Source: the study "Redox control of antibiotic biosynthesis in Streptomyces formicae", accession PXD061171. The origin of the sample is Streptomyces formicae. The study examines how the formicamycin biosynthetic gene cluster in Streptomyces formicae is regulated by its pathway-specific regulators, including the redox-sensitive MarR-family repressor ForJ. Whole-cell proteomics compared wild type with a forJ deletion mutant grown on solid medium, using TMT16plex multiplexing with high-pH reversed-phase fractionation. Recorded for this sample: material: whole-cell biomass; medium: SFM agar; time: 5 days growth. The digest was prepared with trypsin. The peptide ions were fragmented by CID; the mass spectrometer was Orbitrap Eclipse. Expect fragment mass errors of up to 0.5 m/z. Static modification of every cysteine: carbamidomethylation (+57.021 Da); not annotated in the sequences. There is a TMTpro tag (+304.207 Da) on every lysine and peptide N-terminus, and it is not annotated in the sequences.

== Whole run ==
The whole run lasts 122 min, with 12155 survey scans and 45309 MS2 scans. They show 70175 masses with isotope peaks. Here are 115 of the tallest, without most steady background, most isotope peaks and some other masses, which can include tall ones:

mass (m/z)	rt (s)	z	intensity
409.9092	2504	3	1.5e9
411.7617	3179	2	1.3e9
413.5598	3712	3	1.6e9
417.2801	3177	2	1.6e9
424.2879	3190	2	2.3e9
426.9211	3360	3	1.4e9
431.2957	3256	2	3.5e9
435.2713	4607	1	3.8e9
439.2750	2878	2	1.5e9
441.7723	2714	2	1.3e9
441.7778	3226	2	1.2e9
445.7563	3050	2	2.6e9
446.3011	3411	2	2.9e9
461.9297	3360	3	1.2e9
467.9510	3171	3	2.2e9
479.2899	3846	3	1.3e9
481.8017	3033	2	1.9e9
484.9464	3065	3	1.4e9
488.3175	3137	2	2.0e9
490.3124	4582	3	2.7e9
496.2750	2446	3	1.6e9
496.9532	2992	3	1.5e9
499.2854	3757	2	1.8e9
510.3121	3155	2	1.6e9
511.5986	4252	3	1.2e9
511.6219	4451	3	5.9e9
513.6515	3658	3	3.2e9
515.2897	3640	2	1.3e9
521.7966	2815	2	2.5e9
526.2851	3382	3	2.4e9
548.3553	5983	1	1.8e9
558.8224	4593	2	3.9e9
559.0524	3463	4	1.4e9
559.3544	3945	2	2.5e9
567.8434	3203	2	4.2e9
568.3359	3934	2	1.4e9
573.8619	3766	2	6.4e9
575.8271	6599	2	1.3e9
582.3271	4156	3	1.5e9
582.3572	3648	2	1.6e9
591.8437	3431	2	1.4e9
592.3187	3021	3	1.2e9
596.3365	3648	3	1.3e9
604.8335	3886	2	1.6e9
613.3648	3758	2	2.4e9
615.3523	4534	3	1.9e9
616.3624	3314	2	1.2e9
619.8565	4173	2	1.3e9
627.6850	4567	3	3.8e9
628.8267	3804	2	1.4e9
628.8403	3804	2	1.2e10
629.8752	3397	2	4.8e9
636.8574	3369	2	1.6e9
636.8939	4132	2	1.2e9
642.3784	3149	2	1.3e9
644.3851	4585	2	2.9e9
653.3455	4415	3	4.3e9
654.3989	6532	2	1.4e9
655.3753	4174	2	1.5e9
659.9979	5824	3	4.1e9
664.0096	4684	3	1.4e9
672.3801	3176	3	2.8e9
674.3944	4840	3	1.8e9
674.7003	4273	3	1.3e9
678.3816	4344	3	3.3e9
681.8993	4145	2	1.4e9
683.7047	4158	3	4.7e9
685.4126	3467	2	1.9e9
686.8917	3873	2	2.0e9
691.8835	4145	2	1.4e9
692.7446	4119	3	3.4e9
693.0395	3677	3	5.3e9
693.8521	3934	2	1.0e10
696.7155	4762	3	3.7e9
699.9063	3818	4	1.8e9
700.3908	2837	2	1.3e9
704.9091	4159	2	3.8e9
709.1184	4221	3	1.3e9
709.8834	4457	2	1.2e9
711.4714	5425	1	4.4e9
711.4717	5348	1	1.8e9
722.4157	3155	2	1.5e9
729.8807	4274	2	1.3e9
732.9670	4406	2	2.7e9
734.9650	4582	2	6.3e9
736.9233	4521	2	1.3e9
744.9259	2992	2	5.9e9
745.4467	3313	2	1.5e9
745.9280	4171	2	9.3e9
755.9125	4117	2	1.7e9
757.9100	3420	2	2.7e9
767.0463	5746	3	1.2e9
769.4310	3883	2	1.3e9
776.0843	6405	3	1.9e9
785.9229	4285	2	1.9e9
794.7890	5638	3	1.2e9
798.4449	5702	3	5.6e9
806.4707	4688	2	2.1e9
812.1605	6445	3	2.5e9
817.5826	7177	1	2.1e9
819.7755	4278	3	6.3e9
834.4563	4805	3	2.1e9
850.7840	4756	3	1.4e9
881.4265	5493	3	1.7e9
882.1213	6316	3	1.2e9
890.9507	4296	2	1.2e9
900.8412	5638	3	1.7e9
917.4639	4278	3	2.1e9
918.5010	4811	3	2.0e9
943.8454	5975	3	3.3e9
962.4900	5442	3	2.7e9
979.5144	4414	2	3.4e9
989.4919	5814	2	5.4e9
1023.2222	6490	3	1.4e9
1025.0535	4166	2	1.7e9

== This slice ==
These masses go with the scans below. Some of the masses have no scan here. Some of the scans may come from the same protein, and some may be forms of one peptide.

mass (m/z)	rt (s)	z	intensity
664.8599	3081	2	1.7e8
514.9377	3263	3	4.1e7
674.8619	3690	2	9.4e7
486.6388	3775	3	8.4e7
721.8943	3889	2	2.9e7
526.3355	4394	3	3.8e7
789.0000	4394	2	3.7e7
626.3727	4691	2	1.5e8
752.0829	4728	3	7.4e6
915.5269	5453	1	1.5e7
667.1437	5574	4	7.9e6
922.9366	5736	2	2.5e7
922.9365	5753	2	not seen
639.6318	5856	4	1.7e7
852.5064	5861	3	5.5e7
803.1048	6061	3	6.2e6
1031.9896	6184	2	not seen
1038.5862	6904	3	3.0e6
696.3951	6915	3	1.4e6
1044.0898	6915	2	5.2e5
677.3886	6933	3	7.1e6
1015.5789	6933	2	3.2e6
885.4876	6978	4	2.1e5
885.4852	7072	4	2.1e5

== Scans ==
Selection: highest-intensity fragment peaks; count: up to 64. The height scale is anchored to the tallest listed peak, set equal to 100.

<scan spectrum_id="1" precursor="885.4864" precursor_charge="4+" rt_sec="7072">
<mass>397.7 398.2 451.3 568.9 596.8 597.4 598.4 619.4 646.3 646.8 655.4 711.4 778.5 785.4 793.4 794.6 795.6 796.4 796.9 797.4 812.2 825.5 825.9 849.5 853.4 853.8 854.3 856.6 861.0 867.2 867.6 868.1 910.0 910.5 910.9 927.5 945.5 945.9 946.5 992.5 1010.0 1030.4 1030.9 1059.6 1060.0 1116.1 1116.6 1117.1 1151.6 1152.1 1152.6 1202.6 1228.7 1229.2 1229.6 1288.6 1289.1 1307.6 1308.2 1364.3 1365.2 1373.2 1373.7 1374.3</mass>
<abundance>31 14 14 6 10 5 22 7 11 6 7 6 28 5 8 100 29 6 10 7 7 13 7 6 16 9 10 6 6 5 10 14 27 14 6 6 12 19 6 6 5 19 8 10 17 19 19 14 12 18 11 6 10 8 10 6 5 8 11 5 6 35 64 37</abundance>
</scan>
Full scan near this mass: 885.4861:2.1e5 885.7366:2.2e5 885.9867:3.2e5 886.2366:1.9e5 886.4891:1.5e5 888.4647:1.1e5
Best match: AGDMDVVAEVDGELIAEVLATATGIPVFK
P(correct): 0.90
Protein: ATP-dependent Clp protease, ATP-binding subunit ClpC (KY5_4488, A0A291QDC0)
What each peak is:
  397.7 y4²⁺ or b5²⁺
  451.3 y1
  568.9 y8²⁺
  598.4 y2
  619.4 y9²⁺
  711.4 y11²⁺
  794.6 y4
  795.6 y4 iso1
  825.5 y13²⁺
  853.4 b14²⁺
  861.0 y14²⁺
  910.0 b15²⁺
  945.9 b16²⁺
  992.5 b7
  1010.0 b17²⁺
  1060.0 b18²⁺
  1152.1 b20²⁺
  1228.7 b22-H2O²⁺
  1373.2 b25²⁺ or y24²⁺

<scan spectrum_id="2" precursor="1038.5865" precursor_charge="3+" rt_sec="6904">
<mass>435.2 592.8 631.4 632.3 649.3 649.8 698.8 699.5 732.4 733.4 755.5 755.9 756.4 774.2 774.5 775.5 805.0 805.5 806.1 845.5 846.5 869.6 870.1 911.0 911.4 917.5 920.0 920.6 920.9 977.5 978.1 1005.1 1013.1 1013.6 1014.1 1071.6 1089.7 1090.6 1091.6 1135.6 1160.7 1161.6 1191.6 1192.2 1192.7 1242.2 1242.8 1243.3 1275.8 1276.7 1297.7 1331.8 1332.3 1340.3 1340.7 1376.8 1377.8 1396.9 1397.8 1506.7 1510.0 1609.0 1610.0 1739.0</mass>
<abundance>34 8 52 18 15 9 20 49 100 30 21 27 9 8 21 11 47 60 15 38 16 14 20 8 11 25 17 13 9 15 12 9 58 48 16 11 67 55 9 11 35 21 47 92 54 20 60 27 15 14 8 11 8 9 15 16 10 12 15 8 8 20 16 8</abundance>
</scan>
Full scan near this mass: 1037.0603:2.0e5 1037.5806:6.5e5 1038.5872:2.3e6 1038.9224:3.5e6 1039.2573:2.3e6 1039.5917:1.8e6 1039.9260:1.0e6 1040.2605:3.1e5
Best match: DALAVAPLELVLVETDAPFLTPVPYR
P(correct): 0.99
Protein: Deoxyribonuclease YcfH (KY5_3352c, A0A291Q996)
What each peak is:
  435.2 y3
  592.8 b9²⁺
  631.4 y5
  632.3 y5 iso1
  732.4 y6
  733.4 y6 iso1
  755.5 b12²⁺
  774.5 b5
  775.5 b5 iso1
  805.5 b13²⁺
  845.5 y7 or b6
  869.6 b14²⁺
  920.0 b15²⁺
  977.5 b16²⁺
  1013.1 b17²⁺
  1071.6 y9-H2O
  1089.7 y9
  1090.6 y9 iso1
  1160.7 y10
  1161.6 y10 iso1
  1192.2 b20²⁺
  1242.2 b21²⁺
  1275.8 y11
  1276.7 y11 iso1
  1297.7 b10
  1340.7 b23²⁺
  1376.8 y12
  1377.8 y12 iso1
  1396.9 b11
  1510.0 b12
  1609.0 b13
  1610.0 b13 iso1

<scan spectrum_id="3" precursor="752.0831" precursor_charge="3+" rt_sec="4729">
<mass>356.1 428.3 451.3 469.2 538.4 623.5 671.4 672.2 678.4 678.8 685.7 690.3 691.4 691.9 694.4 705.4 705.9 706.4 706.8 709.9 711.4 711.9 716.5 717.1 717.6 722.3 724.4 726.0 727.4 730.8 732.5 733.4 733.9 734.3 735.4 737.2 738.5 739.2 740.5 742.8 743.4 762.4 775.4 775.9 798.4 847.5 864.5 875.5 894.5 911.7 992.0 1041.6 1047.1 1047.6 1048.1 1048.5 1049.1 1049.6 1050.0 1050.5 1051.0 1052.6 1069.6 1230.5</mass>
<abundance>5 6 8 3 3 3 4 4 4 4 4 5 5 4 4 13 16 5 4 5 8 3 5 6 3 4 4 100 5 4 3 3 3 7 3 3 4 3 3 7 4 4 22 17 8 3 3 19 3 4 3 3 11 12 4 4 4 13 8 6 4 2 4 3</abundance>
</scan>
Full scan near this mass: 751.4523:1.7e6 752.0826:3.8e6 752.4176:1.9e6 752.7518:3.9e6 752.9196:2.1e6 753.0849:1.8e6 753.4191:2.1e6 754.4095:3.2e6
Best match: TALDGLPEEISLPADRPR
P(correct): 0.90
Protein: Siderophore biosynthesis non-ribosomal peptide synthetase modules, Bacillibactin synthetase component F (KY5_0657c, A0A291Q2F5)
What each peak is:
  428.3 y3
  690.3 y12²⁺
  694.4 y6-NH3
  705.4 b4
  711.4 y6
  762.4 b5
  775.4 y14²⁺
  875.5 b6
  894.5 y8-NH3

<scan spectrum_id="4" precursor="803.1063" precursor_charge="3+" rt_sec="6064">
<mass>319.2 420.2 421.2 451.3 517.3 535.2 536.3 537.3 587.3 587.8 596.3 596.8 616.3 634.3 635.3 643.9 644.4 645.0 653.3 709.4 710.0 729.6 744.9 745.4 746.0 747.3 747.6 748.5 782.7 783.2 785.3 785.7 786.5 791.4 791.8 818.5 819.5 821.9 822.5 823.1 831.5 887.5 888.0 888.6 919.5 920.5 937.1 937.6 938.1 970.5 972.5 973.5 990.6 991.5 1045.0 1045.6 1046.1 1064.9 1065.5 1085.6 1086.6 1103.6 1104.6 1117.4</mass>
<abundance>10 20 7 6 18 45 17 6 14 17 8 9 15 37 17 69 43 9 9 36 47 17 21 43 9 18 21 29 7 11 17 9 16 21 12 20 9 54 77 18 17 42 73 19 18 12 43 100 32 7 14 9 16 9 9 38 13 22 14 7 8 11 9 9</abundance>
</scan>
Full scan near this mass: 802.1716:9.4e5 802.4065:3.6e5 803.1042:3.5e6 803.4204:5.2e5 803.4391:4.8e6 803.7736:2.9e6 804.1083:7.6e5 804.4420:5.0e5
Best match: NIEDGGSLTILATALVDTGSR
P(correct): 0.99
Protein: Transcription termination factor Rho (rho, A0A291QGB5)
What each peak is:
  319.2 y3
  420.2 y4
  421.2 y4 iso1
  451.3 y9-H2O²⁺
  517.3 y5-H2O
  535.2 y5
  536.3 y5 iso1
  596.3 b9²⁺
  616.3 y6-H2O
  634.3 y6
  635.3 y6 iso1
  643.9 b10-H2O²⁺
  653.3 b10²⁺
  709.4 b11²⁺
  745.4 b12²⁺
  747.3 y7
  748.5 a4
  818.5 y8
  819.5 y8 iso1
  821.9 b14-H2O²⁺
  887.5 b15²⁺
  919.5 y9
  920.5 y9 iso1
  937.1 b16²⁺
  972.5 y10-H2O
  973.5 y10-H2O iso1
  990.6 y10
  991.5 y10 iso1
  1045.6 b18²⁺
  1085.6 y11-H2O
  1086.6 y11-NH3
  1103.6 y11
  1104.6 y11 iso1
  1117.4 b20²⁺

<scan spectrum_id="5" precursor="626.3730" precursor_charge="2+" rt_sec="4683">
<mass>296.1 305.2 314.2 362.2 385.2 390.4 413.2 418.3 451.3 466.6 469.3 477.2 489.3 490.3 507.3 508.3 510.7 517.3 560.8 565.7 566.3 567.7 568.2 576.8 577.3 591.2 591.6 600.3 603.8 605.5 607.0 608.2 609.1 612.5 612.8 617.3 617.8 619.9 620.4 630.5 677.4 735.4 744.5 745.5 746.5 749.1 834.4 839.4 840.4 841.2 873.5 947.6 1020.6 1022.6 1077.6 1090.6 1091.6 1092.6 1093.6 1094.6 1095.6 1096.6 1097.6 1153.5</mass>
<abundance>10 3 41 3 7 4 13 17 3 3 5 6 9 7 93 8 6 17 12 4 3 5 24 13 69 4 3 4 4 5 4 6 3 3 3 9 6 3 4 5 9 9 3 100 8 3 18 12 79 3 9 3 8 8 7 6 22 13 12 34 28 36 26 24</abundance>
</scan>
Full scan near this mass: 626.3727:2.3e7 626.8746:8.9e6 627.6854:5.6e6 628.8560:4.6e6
Best match: LVLDQFGR
P(correct): 0.99
Protein: ATP-dependent Clp protease, ATP-binding subunit ClpC (KY5_4488, A0A291QDC0)
What each peak is:
  362.2 y3-NH3
  390.4 a1
  418.3 b1
  489.3 y4-H2O or a2
  507.3 y4
  508.3 y4 iso1
  517.3 b2
  612.5 b3-H2O
  617.3 precursor-H2O²⁺
  630.5 b3
  735.4 y6
  745.5 b4
  746.5 b4 iso1
  834.4 y7
  873.5 b5
  1020.6 b6
  1077.6 b7

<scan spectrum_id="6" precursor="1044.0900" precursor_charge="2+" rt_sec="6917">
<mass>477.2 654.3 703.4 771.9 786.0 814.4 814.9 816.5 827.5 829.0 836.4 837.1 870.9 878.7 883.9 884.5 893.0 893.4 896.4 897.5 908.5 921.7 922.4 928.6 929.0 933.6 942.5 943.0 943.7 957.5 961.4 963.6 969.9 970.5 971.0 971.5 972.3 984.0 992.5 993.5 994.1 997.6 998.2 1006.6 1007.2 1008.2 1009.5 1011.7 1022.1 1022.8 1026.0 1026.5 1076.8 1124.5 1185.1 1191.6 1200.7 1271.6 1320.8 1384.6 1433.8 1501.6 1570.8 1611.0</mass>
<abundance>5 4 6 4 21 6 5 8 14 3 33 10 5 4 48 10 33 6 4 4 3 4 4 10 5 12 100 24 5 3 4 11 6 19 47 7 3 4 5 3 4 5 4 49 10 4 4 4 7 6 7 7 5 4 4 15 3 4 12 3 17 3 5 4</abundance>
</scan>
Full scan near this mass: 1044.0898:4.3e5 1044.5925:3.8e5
Best match: GDIILFIDELHTLVGAG
P(correct): 0.99
Protein: ATP-dependent Clp protease, ATP-binding subunit ClpC (KY5_4488, A0A291QDC0)
What each peak is:
  477.2 b2
  654.3 y7
  703.4 b4
  786.0 b11²⁺
  816.5 b5
  827.5 b12-H2O²⁺
  836.4 b12²⁺
  893.0 b13²⁺
  896.4 y9
  933.6 b14-H2O²⁺
  942.5 b14²⁺
  963.6 b6
  971.0 b15²⁺
  1006.6 b16²⁺
  1076.8 b7
  1124.5 y11
  1191.6 b8
  1320.8 b9
  1433.8 b10
  1570.8 b11
  1611.0 y15

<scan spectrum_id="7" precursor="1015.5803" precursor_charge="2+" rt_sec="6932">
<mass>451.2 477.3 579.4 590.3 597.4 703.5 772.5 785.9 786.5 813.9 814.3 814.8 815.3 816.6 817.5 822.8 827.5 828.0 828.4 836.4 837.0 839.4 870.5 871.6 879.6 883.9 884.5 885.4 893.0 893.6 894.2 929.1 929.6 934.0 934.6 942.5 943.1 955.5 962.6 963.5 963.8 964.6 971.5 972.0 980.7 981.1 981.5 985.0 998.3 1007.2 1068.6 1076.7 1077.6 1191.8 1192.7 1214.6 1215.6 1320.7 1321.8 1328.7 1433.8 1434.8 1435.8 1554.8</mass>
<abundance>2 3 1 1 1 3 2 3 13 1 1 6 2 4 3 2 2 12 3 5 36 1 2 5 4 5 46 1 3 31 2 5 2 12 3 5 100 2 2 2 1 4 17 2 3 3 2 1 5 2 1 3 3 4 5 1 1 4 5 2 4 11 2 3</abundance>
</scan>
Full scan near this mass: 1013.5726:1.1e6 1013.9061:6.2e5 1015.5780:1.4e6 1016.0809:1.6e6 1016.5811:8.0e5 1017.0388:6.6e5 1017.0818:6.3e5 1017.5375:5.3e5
Relative to scan 6, the neutral mass is about 57.02 Da lighter. The peaks in common include that scan's b4, b5, b6, b7, b8, b9, b10 and b15²⁺.
Best match: GDIILFIDELHTLVGA
P(correct): 0.99
Protein: ATP-dependent Clp protease, ATP-binding subunit ClpC (KY5_4488, A0A291QDC0)
What each peak is:
  477.3 b2
  703.5 b4
  816.6 b5
  828.0 b12-H2O²⁺
  934.0 b14-H2O²⁺
  963.5 b6
  971.5 b15²⁺
  1076.7 b7
  1077.6 b7 iso1
  1191.8 b8
  1320.7 b9
  1433.8 b10

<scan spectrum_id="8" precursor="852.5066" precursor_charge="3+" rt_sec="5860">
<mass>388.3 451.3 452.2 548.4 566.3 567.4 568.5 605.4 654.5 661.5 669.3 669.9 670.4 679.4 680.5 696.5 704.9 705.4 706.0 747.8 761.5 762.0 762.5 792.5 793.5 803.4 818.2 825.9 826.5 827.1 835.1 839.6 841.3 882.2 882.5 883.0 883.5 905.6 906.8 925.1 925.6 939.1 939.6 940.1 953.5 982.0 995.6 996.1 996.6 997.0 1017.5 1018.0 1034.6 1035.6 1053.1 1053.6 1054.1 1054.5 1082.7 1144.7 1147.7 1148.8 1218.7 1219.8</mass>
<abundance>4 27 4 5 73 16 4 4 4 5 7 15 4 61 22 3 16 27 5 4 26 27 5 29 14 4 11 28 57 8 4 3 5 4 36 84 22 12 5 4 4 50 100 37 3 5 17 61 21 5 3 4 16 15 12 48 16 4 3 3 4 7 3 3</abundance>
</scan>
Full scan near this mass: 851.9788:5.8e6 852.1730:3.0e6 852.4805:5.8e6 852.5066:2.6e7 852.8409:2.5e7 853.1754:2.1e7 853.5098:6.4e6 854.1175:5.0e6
Best match: VLHALDQQQAIELLLDK
P(correct): 0.99
Protein: Transcription termination factor Rho (rho, A0A291QGB5)
What each peak is:
  451.3 y1
  452.2 y1 iso1
  548.4 y2-H2O
  566.3 y2
  567.4 y2 iso1
  605.4 b8²⁺
  654.5 b3
  661.5 y3-H2O
  669.3 b9²⁺
  679.4 y3
  680.5 y3 iso1
  704.9 b10²⁺
  761.5 b11²⁺
  792.5 y4
  793.5 y4 iso1
  825.9 b12²⁺
  883.0 b13²⁺
  905.6 y5
  925.6 a6
  939.1 b14²⁺
  953.5 b6
  996.1 b15²⁺
  1034.6 y6
  1053.6 b16²⁺
  1147.7 y7
  1218.7 y8
  1219.8 y8 iso1

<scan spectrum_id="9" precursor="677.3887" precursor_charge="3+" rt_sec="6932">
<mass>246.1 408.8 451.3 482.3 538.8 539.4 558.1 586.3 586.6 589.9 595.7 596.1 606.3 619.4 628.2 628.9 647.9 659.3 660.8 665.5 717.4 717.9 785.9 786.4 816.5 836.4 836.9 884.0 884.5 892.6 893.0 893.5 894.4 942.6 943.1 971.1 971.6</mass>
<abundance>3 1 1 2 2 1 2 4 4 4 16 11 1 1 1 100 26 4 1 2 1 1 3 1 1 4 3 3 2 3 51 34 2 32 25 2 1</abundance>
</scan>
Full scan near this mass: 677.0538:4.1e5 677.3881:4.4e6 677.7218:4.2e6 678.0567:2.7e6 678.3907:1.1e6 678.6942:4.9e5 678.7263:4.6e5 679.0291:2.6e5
Against scan 6, this peptide measures about 57.02 Da lighter. The peaks in common include that scan's b11²⁺, b12²⁺, b13²⁺ and b14²⁺.
Best match: GDIILFIDELHTLVGA
P(correct): 0.90
Protein: ATP-dependent Clp protease, ATP-binding subunit ClpC (KY5_4488, A0A291QDC0)
What each peak is:
  246.1 y3
  596.1 b8²⁺
  785.9 b11²⁺
  836.4 b12²⁺
  884.0 b13-H2O²⁺
  893.0 b13²⁺
  942.6 b14²⁺

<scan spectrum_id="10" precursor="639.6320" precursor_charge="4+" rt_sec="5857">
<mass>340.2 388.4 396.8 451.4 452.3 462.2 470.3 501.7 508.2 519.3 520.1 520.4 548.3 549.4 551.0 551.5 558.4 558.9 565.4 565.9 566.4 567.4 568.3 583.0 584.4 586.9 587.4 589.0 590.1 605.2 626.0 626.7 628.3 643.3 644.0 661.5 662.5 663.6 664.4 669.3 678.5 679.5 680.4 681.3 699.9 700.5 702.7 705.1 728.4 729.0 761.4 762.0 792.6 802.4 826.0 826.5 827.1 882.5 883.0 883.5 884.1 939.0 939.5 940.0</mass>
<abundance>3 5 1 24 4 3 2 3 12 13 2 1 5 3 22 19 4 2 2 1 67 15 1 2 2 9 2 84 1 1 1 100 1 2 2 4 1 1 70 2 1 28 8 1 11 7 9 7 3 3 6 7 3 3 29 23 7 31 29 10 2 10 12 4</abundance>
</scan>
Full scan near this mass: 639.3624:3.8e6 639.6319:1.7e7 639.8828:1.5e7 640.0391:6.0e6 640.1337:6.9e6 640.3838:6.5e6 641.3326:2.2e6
Same neutral mass as scan 8, in a different charge state and at about the same time. Shared peaks include that scan's b11²⁺, b12²⁺, b13²⁺, b14²⁺, y1, y2, y3 and y4.
Best match: VLHALDQQQAIELLLDK
P(correct): 0.99
Protein: Transcription termination factor Rho (rho, A0A291QGB5)
What each peak is:
  451.4 y1
  452.3 y1 iso1
  548.3 y2-H2O
  566.4 y2
  567.4 y2 iso1
  661.5 y3-H2O
  662.5 y3-H2O iso1
  679.5 y3
  680.4 y3 iso1
  705.1 b10²⁺
  761.4 b11²⁺
  792.6 y4
  826.0 b12²⁺
  882.5 b13²⁺
  939.5 b14²⁺

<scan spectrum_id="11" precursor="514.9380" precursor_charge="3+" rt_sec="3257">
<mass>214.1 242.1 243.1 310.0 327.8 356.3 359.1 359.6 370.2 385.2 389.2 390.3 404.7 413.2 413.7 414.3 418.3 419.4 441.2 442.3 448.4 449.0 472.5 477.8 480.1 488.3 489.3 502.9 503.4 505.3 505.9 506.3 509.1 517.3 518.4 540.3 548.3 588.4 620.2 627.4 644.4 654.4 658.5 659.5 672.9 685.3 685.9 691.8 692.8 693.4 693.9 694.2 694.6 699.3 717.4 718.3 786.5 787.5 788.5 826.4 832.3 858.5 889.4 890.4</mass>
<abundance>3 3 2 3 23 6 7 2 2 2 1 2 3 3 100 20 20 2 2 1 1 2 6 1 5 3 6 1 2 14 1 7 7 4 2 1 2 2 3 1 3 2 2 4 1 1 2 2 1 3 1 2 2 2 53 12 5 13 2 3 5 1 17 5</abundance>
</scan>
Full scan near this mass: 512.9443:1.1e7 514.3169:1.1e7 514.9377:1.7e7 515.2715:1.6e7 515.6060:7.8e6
Best match: IVHGDPDGWSR
P(correct): 0.99
Protein: Deoxyribonuclease YcfH (KY5_3352c, A0A291Q996)
What each peak is:
  327.8 b3²⁺
  356.3 b4²⁺
  359.1 y6²⁺
  390.3 a1
  404.7 b5-H2O²⁺
  413.7 b5²⁺
  418.3 b1
  419.4 b1 iso1
  488.3 y4-NH3
  489.3 a2
  505.3 y4
  517.3 b2
  620.2 y5
  693.4 b4-H2O
  717.4 y6
  718.3 y6 iso1
  826.4 b5
  832.3 y7
  889.4 y8
  890.4 y8 iso1

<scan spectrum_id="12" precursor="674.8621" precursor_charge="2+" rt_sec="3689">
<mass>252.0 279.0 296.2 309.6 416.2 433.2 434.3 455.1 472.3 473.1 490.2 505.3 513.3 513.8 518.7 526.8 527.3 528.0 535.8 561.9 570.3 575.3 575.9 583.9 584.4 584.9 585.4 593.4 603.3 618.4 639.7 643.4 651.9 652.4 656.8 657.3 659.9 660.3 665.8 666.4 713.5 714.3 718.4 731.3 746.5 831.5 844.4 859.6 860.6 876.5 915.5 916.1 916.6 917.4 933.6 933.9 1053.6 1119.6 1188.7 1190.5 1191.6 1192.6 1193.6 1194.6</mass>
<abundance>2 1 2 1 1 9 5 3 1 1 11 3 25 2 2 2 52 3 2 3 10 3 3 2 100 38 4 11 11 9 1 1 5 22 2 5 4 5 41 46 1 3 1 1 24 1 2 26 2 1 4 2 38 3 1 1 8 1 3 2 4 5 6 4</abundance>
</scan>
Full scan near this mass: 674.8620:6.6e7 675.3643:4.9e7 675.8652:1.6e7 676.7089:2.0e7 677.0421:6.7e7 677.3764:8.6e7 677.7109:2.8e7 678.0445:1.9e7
Best match: EALQLGHNY
P(correct): 0.99
Protein: ATP-dependent Clp protease, ATP-binding subunit ClpC (KY5_4488, A0A291QDC0)
What each peak is:
  296.2 y2
  433.2 y3
  434.3 b1
  490.2 y4
  505.3 b2
  527.3 b7²⁺
  584.4 b8²⁺
  603.3 y5
  618.4 b3
  665.8 precursor-H2O²⁺
  714.3 y6-NH3
  746.5 b4
  859.6 b5
  860.6 b5 iso1
  915.5 y8
  916.6 b6
  917.4 b6 iso1
  1053.6 b7

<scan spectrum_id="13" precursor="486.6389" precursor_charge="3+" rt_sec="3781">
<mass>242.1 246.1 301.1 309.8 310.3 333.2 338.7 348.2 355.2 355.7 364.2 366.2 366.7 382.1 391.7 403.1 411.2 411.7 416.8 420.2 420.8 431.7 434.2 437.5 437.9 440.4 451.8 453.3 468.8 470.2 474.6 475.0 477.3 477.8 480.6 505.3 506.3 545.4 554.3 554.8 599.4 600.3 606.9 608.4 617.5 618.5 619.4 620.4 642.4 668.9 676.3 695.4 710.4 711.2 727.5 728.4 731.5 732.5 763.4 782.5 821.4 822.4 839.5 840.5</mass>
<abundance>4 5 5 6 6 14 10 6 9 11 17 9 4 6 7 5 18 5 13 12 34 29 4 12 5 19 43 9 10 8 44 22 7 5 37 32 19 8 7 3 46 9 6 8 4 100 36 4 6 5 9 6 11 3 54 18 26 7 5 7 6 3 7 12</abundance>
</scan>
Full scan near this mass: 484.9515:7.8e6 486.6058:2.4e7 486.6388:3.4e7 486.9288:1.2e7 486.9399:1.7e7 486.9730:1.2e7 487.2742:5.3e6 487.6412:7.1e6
Best match: TVLNVELPLR
P(correct): 0.70
Other contenders: something unlisted (0.30)
Protein: a variant or close relative of Siderophore biosynthesis non-ribosomal peptide synthetase modules, Bacillibactin synthetase component F (KY5_0657c, A0A291Q2F5), if the peptide is right
What each peak is:
  364.2 y6²⁺
  416.8 b5²⁺
  420.8 y7²⁺
  505.3 b2
  618.5 b3
  619.4 b3 iso1
  840.5 y7

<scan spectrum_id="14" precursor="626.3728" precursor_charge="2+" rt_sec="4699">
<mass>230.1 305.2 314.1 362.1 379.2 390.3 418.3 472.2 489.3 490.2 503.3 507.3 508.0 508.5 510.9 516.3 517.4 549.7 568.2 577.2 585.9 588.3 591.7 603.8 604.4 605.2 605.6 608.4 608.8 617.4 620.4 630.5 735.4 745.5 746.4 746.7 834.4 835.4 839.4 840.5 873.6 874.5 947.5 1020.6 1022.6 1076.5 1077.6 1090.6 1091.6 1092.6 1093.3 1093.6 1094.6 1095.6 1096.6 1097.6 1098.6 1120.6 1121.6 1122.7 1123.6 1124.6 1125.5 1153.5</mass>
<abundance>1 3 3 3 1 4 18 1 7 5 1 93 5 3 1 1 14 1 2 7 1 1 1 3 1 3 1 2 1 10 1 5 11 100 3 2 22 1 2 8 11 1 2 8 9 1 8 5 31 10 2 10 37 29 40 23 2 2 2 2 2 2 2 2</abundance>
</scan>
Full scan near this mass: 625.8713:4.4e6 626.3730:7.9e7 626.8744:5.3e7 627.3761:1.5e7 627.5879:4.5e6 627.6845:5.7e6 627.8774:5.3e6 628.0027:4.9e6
The same precursor as scan 5 and at about the same time. Shared peaks include that scan's b3, b4, b5, b6, b7, y4, y6 and y7.
Best match: LVLDQFGR
P(correct): 0.99
Protein: ATP-dependent Clp protease, ATP-binding subunit ClpC (KY5_4488, A0A291QDC0)
What each peak is:
  362.1 y3-NH3
  379.2 y3
  390.3 a1
  418.3 b1
  507.3 y4
  517.4 b2
  605.2 y5-NH3
  617.4 precursor-H2O²⁺
  630.5 b3
  735.4 y6
  745.5 b4
  746.4 b4 iso1
  834.4 y7
  835.4 y7 iso1
  873.6 b5
  874.5 b5 iso1
  1020.6 b6
  1077.6 b7

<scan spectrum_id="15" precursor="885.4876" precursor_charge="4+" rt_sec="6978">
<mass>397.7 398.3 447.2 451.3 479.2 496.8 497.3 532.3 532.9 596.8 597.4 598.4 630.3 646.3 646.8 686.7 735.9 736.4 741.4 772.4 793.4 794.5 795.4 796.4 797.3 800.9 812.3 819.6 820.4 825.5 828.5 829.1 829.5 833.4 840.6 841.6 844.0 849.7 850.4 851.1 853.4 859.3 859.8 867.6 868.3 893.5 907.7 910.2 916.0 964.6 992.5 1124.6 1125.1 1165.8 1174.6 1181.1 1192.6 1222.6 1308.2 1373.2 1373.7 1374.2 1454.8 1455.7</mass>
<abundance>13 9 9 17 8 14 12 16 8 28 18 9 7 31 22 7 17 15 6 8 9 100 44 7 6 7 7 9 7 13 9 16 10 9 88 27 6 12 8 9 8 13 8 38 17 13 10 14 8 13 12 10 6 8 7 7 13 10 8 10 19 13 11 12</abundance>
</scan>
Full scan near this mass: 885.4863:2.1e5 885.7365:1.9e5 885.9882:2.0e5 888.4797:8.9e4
The same precursor as scan 1, but 2 min earlier. Recurring here: scan 1's b7, b14²⁺, b15²⁺, y1, y2, y4 and y13²⁺.
Best match: AGDMDVVAEVDGELIAEVLATATGIPVFK
P(correct): 0.90
Protein: ATP-dependent Clp protease, ATP-binding subunit ClpC (KY5_4488, A0A291QDC0)
What each peak is:
  397.7 y4²⁺ or b5²⁺
  451.3 y1
  598.4 y2
  646.3 b10²⁺
  794.5 y4
  795.4 y4 iso1
  825.5 y13²⁺
  853.4 b14²⁺
  893.5 b6
  907.7 y5
  910.2 b15²⁺
  964.6 y6 or a7
  992.5 b7
  1124.6 y19²⁺
  1174.6 b9-H2O
  1192.6 b9
  1373.2 b25²⁺ or y24²⁺

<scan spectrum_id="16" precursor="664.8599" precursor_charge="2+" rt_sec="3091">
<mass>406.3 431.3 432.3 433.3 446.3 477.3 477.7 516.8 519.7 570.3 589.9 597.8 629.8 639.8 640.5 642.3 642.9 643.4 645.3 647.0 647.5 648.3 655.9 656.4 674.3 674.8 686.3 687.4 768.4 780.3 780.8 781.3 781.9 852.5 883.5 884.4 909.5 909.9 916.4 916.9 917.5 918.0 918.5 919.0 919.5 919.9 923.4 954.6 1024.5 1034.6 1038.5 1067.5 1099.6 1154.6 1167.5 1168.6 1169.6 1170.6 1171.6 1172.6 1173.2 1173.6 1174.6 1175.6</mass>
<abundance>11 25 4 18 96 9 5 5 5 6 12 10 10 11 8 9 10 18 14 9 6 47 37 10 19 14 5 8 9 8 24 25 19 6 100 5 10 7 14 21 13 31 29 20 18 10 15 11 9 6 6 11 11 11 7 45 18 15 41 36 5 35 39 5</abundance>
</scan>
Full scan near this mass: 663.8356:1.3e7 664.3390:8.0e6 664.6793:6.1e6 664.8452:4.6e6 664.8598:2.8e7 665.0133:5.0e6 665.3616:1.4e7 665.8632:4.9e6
Best match: TAYQDALSR
P(correct): 0.99
Protein: ABC transporter sugar-binding protein (KY5_2552, A0A291Q707)
What each peak is:
  406.3 b1
  446.3 y4
  477.3 b2
  640.5 b3
  655.9 precursor-H2O²⁺
  768.4 b4
  852.5 y7
  883.5 b5
  884.4 b5 iso1
  923.4 y8
  954.6 b6
  1067.5 b7
  1154.6 b8

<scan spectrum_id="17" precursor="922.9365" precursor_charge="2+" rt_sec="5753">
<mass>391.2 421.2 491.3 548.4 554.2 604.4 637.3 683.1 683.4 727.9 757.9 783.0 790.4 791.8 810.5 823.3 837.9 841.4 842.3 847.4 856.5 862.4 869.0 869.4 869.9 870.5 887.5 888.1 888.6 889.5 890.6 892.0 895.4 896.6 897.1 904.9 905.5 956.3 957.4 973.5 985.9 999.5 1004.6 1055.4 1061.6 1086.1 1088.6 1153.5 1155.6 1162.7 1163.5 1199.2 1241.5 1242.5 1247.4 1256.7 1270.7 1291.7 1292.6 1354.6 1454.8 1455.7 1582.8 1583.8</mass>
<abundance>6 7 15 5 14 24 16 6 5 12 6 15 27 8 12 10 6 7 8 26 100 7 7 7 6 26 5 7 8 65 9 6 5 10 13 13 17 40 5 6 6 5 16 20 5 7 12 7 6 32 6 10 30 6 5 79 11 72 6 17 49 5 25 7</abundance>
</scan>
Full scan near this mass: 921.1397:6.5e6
Best match: WLWVDGTEYQED
P(correct): 0.99
Protein: ABC transporter sugar-binding protein (KY5_2552, A0A291Q707)
What each peak is:
  391.2 y3
  491.3 b1
  554.2 y4
  604.4 b2
  683.1 y5
  790.4 b3
  823.3 y7-H2O
  841.4 y7
  889.5 b4
  890.6 b4 iso1
  956.3 y8
  957.4 y8 iso1
  1004.6 b5
  1055.4 y9
  1061.6 b6
  1162.7 b7
  1163.5 b7 iso1
  1241.5 y10
  1242.5 y10 iso1
  1291.7 b8
  1292.6 b8 iso1
  1354.6 y11
  1454.8 b9
  1455.7 b9 iso1
  1582.8 b10
  1583.8 b10 iso1

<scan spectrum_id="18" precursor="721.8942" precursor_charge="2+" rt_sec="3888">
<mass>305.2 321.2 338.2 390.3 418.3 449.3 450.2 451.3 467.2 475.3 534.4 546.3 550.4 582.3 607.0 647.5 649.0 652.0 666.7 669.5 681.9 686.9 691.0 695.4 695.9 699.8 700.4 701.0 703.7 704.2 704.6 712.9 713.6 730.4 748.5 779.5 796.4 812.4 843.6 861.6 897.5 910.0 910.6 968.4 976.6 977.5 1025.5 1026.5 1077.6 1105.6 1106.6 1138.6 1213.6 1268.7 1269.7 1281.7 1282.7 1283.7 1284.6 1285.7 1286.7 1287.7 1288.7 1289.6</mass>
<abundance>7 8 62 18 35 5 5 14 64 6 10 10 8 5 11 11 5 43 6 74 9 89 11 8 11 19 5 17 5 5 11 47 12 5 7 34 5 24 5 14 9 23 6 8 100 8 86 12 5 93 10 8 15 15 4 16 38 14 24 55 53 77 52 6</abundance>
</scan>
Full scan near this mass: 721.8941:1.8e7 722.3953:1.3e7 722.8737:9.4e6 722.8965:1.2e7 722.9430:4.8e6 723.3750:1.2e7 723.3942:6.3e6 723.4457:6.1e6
Best match: IGATTLDEYR
P(correct): 0.99
Protein: ATP-dependent Clp protease, ATP-binding subunit ClpC (KY5_4488, A0A291QDC0)
What each peak is:
  321.2 y2-NH3
  338.2 y2
  390.3 a1
  418.3 b1
  450.2 y3-NH3
  467.2 y3
  475.3 b2
  546.3 b3
  582.3 y4
  647.5 b4
  695.4 y5
  712.9 precursor-H2O²⁺
  730.4 b5-H2O
  748.5 b5
  796.4 y6
  843.6 b6-H2O
  861.6 b6
  897.5 y7
  968.4 y8
  976.6 b7
  977.5 b7 iso1
  1025.5 y9
  1026.5 y9 iso1
  1077.6 a8
  1105.6 b8
  1106.6 b8 iso1
  1268.7 b9
  1269.7 b9 iso1

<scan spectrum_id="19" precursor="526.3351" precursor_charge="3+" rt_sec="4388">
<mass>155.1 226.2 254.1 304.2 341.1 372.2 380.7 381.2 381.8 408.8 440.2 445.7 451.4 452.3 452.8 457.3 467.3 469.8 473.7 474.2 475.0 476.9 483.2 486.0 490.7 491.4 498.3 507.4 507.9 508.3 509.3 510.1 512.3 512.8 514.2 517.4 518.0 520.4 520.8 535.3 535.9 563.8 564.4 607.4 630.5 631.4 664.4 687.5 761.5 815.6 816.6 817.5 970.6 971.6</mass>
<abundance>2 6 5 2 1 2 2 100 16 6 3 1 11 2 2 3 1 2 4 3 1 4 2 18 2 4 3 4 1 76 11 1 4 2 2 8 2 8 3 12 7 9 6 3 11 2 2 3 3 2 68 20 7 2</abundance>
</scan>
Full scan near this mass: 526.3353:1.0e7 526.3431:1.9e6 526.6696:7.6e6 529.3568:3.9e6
Best match: VLIGEPGVGK
P(correct): 0.99
Protein: ATP-dependent Clp protease, ATP-binding subunit ClpC (KY5_4488, A0A291QDC0)
What each peak is:
  226.2 y1²⁺
  381.2 y5²⁺
  408.8 b5²⁺
  451.4 y1
  452.3 y1 iso1
  457.3 b6²⁺
  474.2 y7²⁺
  476.9 b7-H2O²⁺
  486.0 b7²⁺
  491.4 y2-NH3
  508.3 y2
  509.3 y2 iso1
  517.4 b2
  520.4 precursor-H2O³⁺
  535.3 b8²⁺
  563.8 b9²⁺
  607.4 y3
  630.5 b3
  631.4 b3 iso1
  687.5 b4
  761.5 y5
  816.6 b5
  817.5 b5 iso1
  970.6 b7
  971.6 b7 iso1

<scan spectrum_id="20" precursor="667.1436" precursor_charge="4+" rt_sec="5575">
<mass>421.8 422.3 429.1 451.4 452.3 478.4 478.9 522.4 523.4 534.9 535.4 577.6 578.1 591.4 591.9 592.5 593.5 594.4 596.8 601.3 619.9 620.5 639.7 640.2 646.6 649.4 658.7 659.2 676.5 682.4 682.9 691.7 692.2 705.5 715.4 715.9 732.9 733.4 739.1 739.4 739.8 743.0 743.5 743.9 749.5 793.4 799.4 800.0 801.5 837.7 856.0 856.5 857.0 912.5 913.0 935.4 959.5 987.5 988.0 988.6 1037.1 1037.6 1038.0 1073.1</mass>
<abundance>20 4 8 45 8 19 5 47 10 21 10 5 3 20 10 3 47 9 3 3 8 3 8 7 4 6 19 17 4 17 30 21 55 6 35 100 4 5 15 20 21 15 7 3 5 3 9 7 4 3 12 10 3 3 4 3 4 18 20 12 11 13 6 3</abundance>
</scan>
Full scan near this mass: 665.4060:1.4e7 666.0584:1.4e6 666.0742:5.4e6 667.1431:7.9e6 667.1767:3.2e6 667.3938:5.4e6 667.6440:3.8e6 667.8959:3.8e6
Best match: IGTEHILLGLIHEGEGVAAK
P(correct): 0.99
Protein: ATP-dependent Clp protease, ATP-binding subunit ClpC (KY5_4488, A0A291QDC0)
What each peak is:
  421.8 b5²⁺
  451.4 y1
  452.3 y1 iso1
  478.4 b6²⁺
  522.4 y2
  523.4 y2 iso1
  534.9 b7²⁺ or b12³⁺
  591.4 b8²⁺
  593.5 y3
  594.4 y3 iso1
  676.5 b10²⁺
  692.2 b17³⁺ or y4
  705.5 b4
  715.9 b18³⁺
  739.4 b19³⁺
  743.0 y12²⁺
  749.5 y5
  799.4 y13²⁺
  856.0 y14²⁺
  912.5 y15²⁺
  988.0 b16²⁺

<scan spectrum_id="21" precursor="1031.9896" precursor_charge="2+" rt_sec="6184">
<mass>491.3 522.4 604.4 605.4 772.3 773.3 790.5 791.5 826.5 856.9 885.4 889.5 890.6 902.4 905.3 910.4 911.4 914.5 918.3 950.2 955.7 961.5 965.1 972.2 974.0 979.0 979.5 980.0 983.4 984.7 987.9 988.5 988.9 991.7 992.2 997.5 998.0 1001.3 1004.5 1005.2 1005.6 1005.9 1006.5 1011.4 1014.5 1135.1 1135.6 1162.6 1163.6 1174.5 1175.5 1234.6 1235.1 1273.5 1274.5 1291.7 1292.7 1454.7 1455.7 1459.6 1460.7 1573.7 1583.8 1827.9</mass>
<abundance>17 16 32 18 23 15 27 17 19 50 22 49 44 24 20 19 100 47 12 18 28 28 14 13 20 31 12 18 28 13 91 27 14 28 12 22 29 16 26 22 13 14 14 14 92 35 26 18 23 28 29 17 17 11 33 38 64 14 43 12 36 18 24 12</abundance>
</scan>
Against scan 17, the neutral mass is about 218.11 Da heavier. Recurring here: scan 17's b1, b2, b3, b4, b5, b7, b8 and b9. Moved by the same mass: that scan's y4 to 772.3 (y6 here), y8 to 1174.5 (y10 here), y9 to 1273.5 (y11 here), y10 to 1459.6 (y12 here).
Best match: WLWVDGTEYQEDFA
P(correct): 0.90
Protein: ABC transporter sugar-binding protein (KY5_2552, A0A291Q707)
What each peak is:
  491.3 b1
  604.4 b2
  772.3 y6
  773.3 y6 iso1
  790.5 b3
  791.5 b3 iso1
  889.5 b4
  1004.5 b5
  1162.6 b7
  1174.5 y10
  1273.5 y11
  1291.7 b8
  1454.7 b9
  1459.6 y12

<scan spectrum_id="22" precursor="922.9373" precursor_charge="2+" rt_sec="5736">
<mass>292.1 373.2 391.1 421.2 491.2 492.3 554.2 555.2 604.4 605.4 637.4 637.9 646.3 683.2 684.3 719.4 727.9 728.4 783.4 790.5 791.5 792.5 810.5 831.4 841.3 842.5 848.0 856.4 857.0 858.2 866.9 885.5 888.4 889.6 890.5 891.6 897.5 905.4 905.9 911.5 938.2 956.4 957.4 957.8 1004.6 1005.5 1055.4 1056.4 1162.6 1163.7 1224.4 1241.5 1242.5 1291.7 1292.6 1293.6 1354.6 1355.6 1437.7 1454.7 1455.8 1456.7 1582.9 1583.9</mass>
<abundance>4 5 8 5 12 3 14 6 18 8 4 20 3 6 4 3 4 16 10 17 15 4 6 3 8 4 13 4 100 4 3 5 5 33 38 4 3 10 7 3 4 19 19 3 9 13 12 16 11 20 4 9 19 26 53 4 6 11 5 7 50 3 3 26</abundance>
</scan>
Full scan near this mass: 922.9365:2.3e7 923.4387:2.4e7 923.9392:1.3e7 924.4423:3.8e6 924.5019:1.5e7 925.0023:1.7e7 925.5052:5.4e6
Same precursor as scan 17 and at about the same time. Shared peaks include scan 17's y3, y4, y5, y7, y8, y9, y10 and y11.
Best match: WLWVDGTEYQED
P(correct): 0.99
Protein: ABC transporter sugar-binding protein (KY5_2552, A0A291Q707)
What each peak is:
  373.2 y3-H2O
  391.1 y3
  491.2 b1
  492.3 b1 iso1
  554.2 y4
  555.2 y4 iso1
  604.4 b2
  605.4 b2 iso1
  683.2 y5
  790.5 b3
  841.3 y7
  842.5 y7 iso1
  889.6 b4
  956.4 y8
  1004.6 b5
  1055.4 y9
  1162.6 b7
  1224.4 y10-NH3
  1241.5 y10
  1291.7 b8
  1354.6 y11
  1437.7 b9-NH3
  1454.7 b9
  1582.9 b10

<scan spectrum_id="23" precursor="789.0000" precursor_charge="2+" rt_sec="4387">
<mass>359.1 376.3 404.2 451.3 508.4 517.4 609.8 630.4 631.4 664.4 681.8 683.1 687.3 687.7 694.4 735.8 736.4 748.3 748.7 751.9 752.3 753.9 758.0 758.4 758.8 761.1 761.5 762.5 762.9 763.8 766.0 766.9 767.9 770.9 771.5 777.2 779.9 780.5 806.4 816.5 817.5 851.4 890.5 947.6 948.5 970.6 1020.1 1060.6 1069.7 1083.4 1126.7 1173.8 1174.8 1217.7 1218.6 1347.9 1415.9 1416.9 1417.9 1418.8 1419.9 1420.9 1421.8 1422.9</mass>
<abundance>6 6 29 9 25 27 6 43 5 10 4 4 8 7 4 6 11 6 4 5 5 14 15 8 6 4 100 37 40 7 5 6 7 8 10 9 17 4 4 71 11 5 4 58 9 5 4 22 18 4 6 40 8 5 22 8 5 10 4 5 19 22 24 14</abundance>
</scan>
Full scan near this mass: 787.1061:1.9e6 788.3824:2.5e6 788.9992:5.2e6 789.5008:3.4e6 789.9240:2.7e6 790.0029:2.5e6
Same neutral mass as scan 19, at another charge and at about the same time. Recurring here: scan 19's b2, b3, b4, b5, b7, y1, y2 and y5.
Best match: VLIGEPGVGK
P(correct): 0.99
Protein: ATP-dependent Clp protease, ATP-binding subunit ClpC (KY5_4488, A0A291QDC0)
What each peak is:
  376.3 a1
  404.2 b1
  451.3 y1
  508.4 y2
  517.4 b2
  630.4 b3
  631.4 b3 iso1
  664.4 y4
  687.3 b4
  761.5 y5
  762.5 y5 iso1
  779.9 precursor-H2O²⁺
  816.5 b5
  817.5 b5 iso1
  890.5 y6
  947.6 y7
  948.5 y7 iso1
  970.6 b7
  1060.6 y8
  1069.7 b8
  1126.7 b9
  1173.8 y9
  1174.8 y9 iso1

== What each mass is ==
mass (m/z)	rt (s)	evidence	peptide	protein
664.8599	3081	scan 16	TAYQDALSR	ABC transporter sugar-binding protein (A0A291Q707)
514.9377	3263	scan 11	IVHGDPDGWSR	Deoxyribonuclease YcfH (A0A291Q996)
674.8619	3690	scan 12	EALQLGHNY	ATP-dependent Clp protease, ATP-binding subunit ClpC (A0A291QDC0)
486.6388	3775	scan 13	TVLNVELPLR (uncertain)	a variant or close relative of Siderophore biosynthesis non-ribosomal peptide synthetase modules, Bacillibactin synthetase component F (A0A291Q2F5), if the peptide is right
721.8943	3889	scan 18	IGATTLDEYR	ATP-dependent Clp protease, ATP-binding subunit ClpC (A0A291QDC0)
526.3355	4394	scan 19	VLIGEPGVGK	ATP-dependent Clp protease, ATP-binding subunit ClpC (A0A291QDC0)
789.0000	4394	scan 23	VLIGEPGVGK	ATP-dependent Clp protease, ATP-binding subunit ClpC (A0A291QDC0)
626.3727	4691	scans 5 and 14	LVLDQFGR	ATP-dependent Clp protease, ATP-binding subunit ClpC (A0A291QDC0)
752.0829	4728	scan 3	TALDGLPEEISLPADRPR	Siderophore biosynthesis non-ribosomal peptide synthetase modules, Bacillibactin synthetase component F (A0A291Q2F5)
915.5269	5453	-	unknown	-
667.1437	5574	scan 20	IGTEHILLGLIHEGEGVAAK	ATP-dependent Clp protease, ATP-binding subunit ClpC (A0A291QDC0)
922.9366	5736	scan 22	WLWVDGTEYQED	ABC transporter sugar-binding protein (A0A291Q707)
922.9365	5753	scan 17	WLWVDGTEYQED	ABC transporter sugar-binding protein (A0A291Q707)
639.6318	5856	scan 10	VLHALDQQQAIELLLDK	rho
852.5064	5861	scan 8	VLHALDQQQAIELLLDK	rho
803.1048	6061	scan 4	NIEDGGSLTILATALVDTGSR	rho
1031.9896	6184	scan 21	WLWVDGTEYQEDFA	ABC transporter sugar-binding protein (A0A291Q707)
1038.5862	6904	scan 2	DALAVAPLELVLVETDAPFLTPVPYR	Deoxyribonuclease YcfH (A0A291Q996)
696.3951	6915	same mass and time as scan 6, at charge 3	GDIILFIDELHTLVGAG	ATP-dependent Clp protease, ATP-binding subunit ClpC (A0A291QDC0)
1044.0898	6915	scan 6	GDIILFIDELHTLVGAG	ATP-dependent Clp protease, ATP-binding subunit ClpC (A0A291QDC0)
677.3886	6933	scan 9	GDIILFIDELHTLVGA	ATP-dependent Clp protease, ATP-binding subunit ClpC (A0A291QDC0)
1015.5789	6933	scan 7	GDIILFIDELHTLVGA	ATP-dependent Clp protease, ATP-binding subunit ClpC (A0A291QDC0)
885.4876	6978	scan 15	AGDMDVVAEVDGELIAEVLATATGIPVFK	ATP-dependent Clp protease, ATP-binding subunit ClpC (A0A291QDC0)
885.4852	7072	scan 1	AGDMDVVAEVDGELIAEVLATATGIPVFK	ATP-dependent Clp protease, ATP-binding subunit ClpC (A0A291QDC0)

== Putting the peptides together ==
- Scans 1, 5, 6, 7, 9, 12, 14, 15, 18, 19, 20 and 23: 8 peptides of ATP-dependent Clp protease, ATP-binding subunit ClpC (KY5_4488, A0A291QDC0). These scans cover residues 28-47, 94-102, 165-172, 209-218, 276-292, 316-325 and 466-494 of its 842 residues.
- Scans 2 and 11: 2 peptides of Deoxyribonuclease YcfH (KY5_3352c, A0A291Q996). These scans cover residues 88-98 and 227-252 of its 293 residues.
- Scans 4, 8 and 10: 2 peptides of Transcription termination factor Rho (rho, A0A291QGB5). These scans cover residues 556-576 and 636-652 of its 678 residues.
- Scans 16, 17, 21 and 22: 3 peptides of ABC transporter sugar-binding protein (KY5_2552, A0A291Q707). These scans cover residues 318-331 and 380-388 of its 418 residues.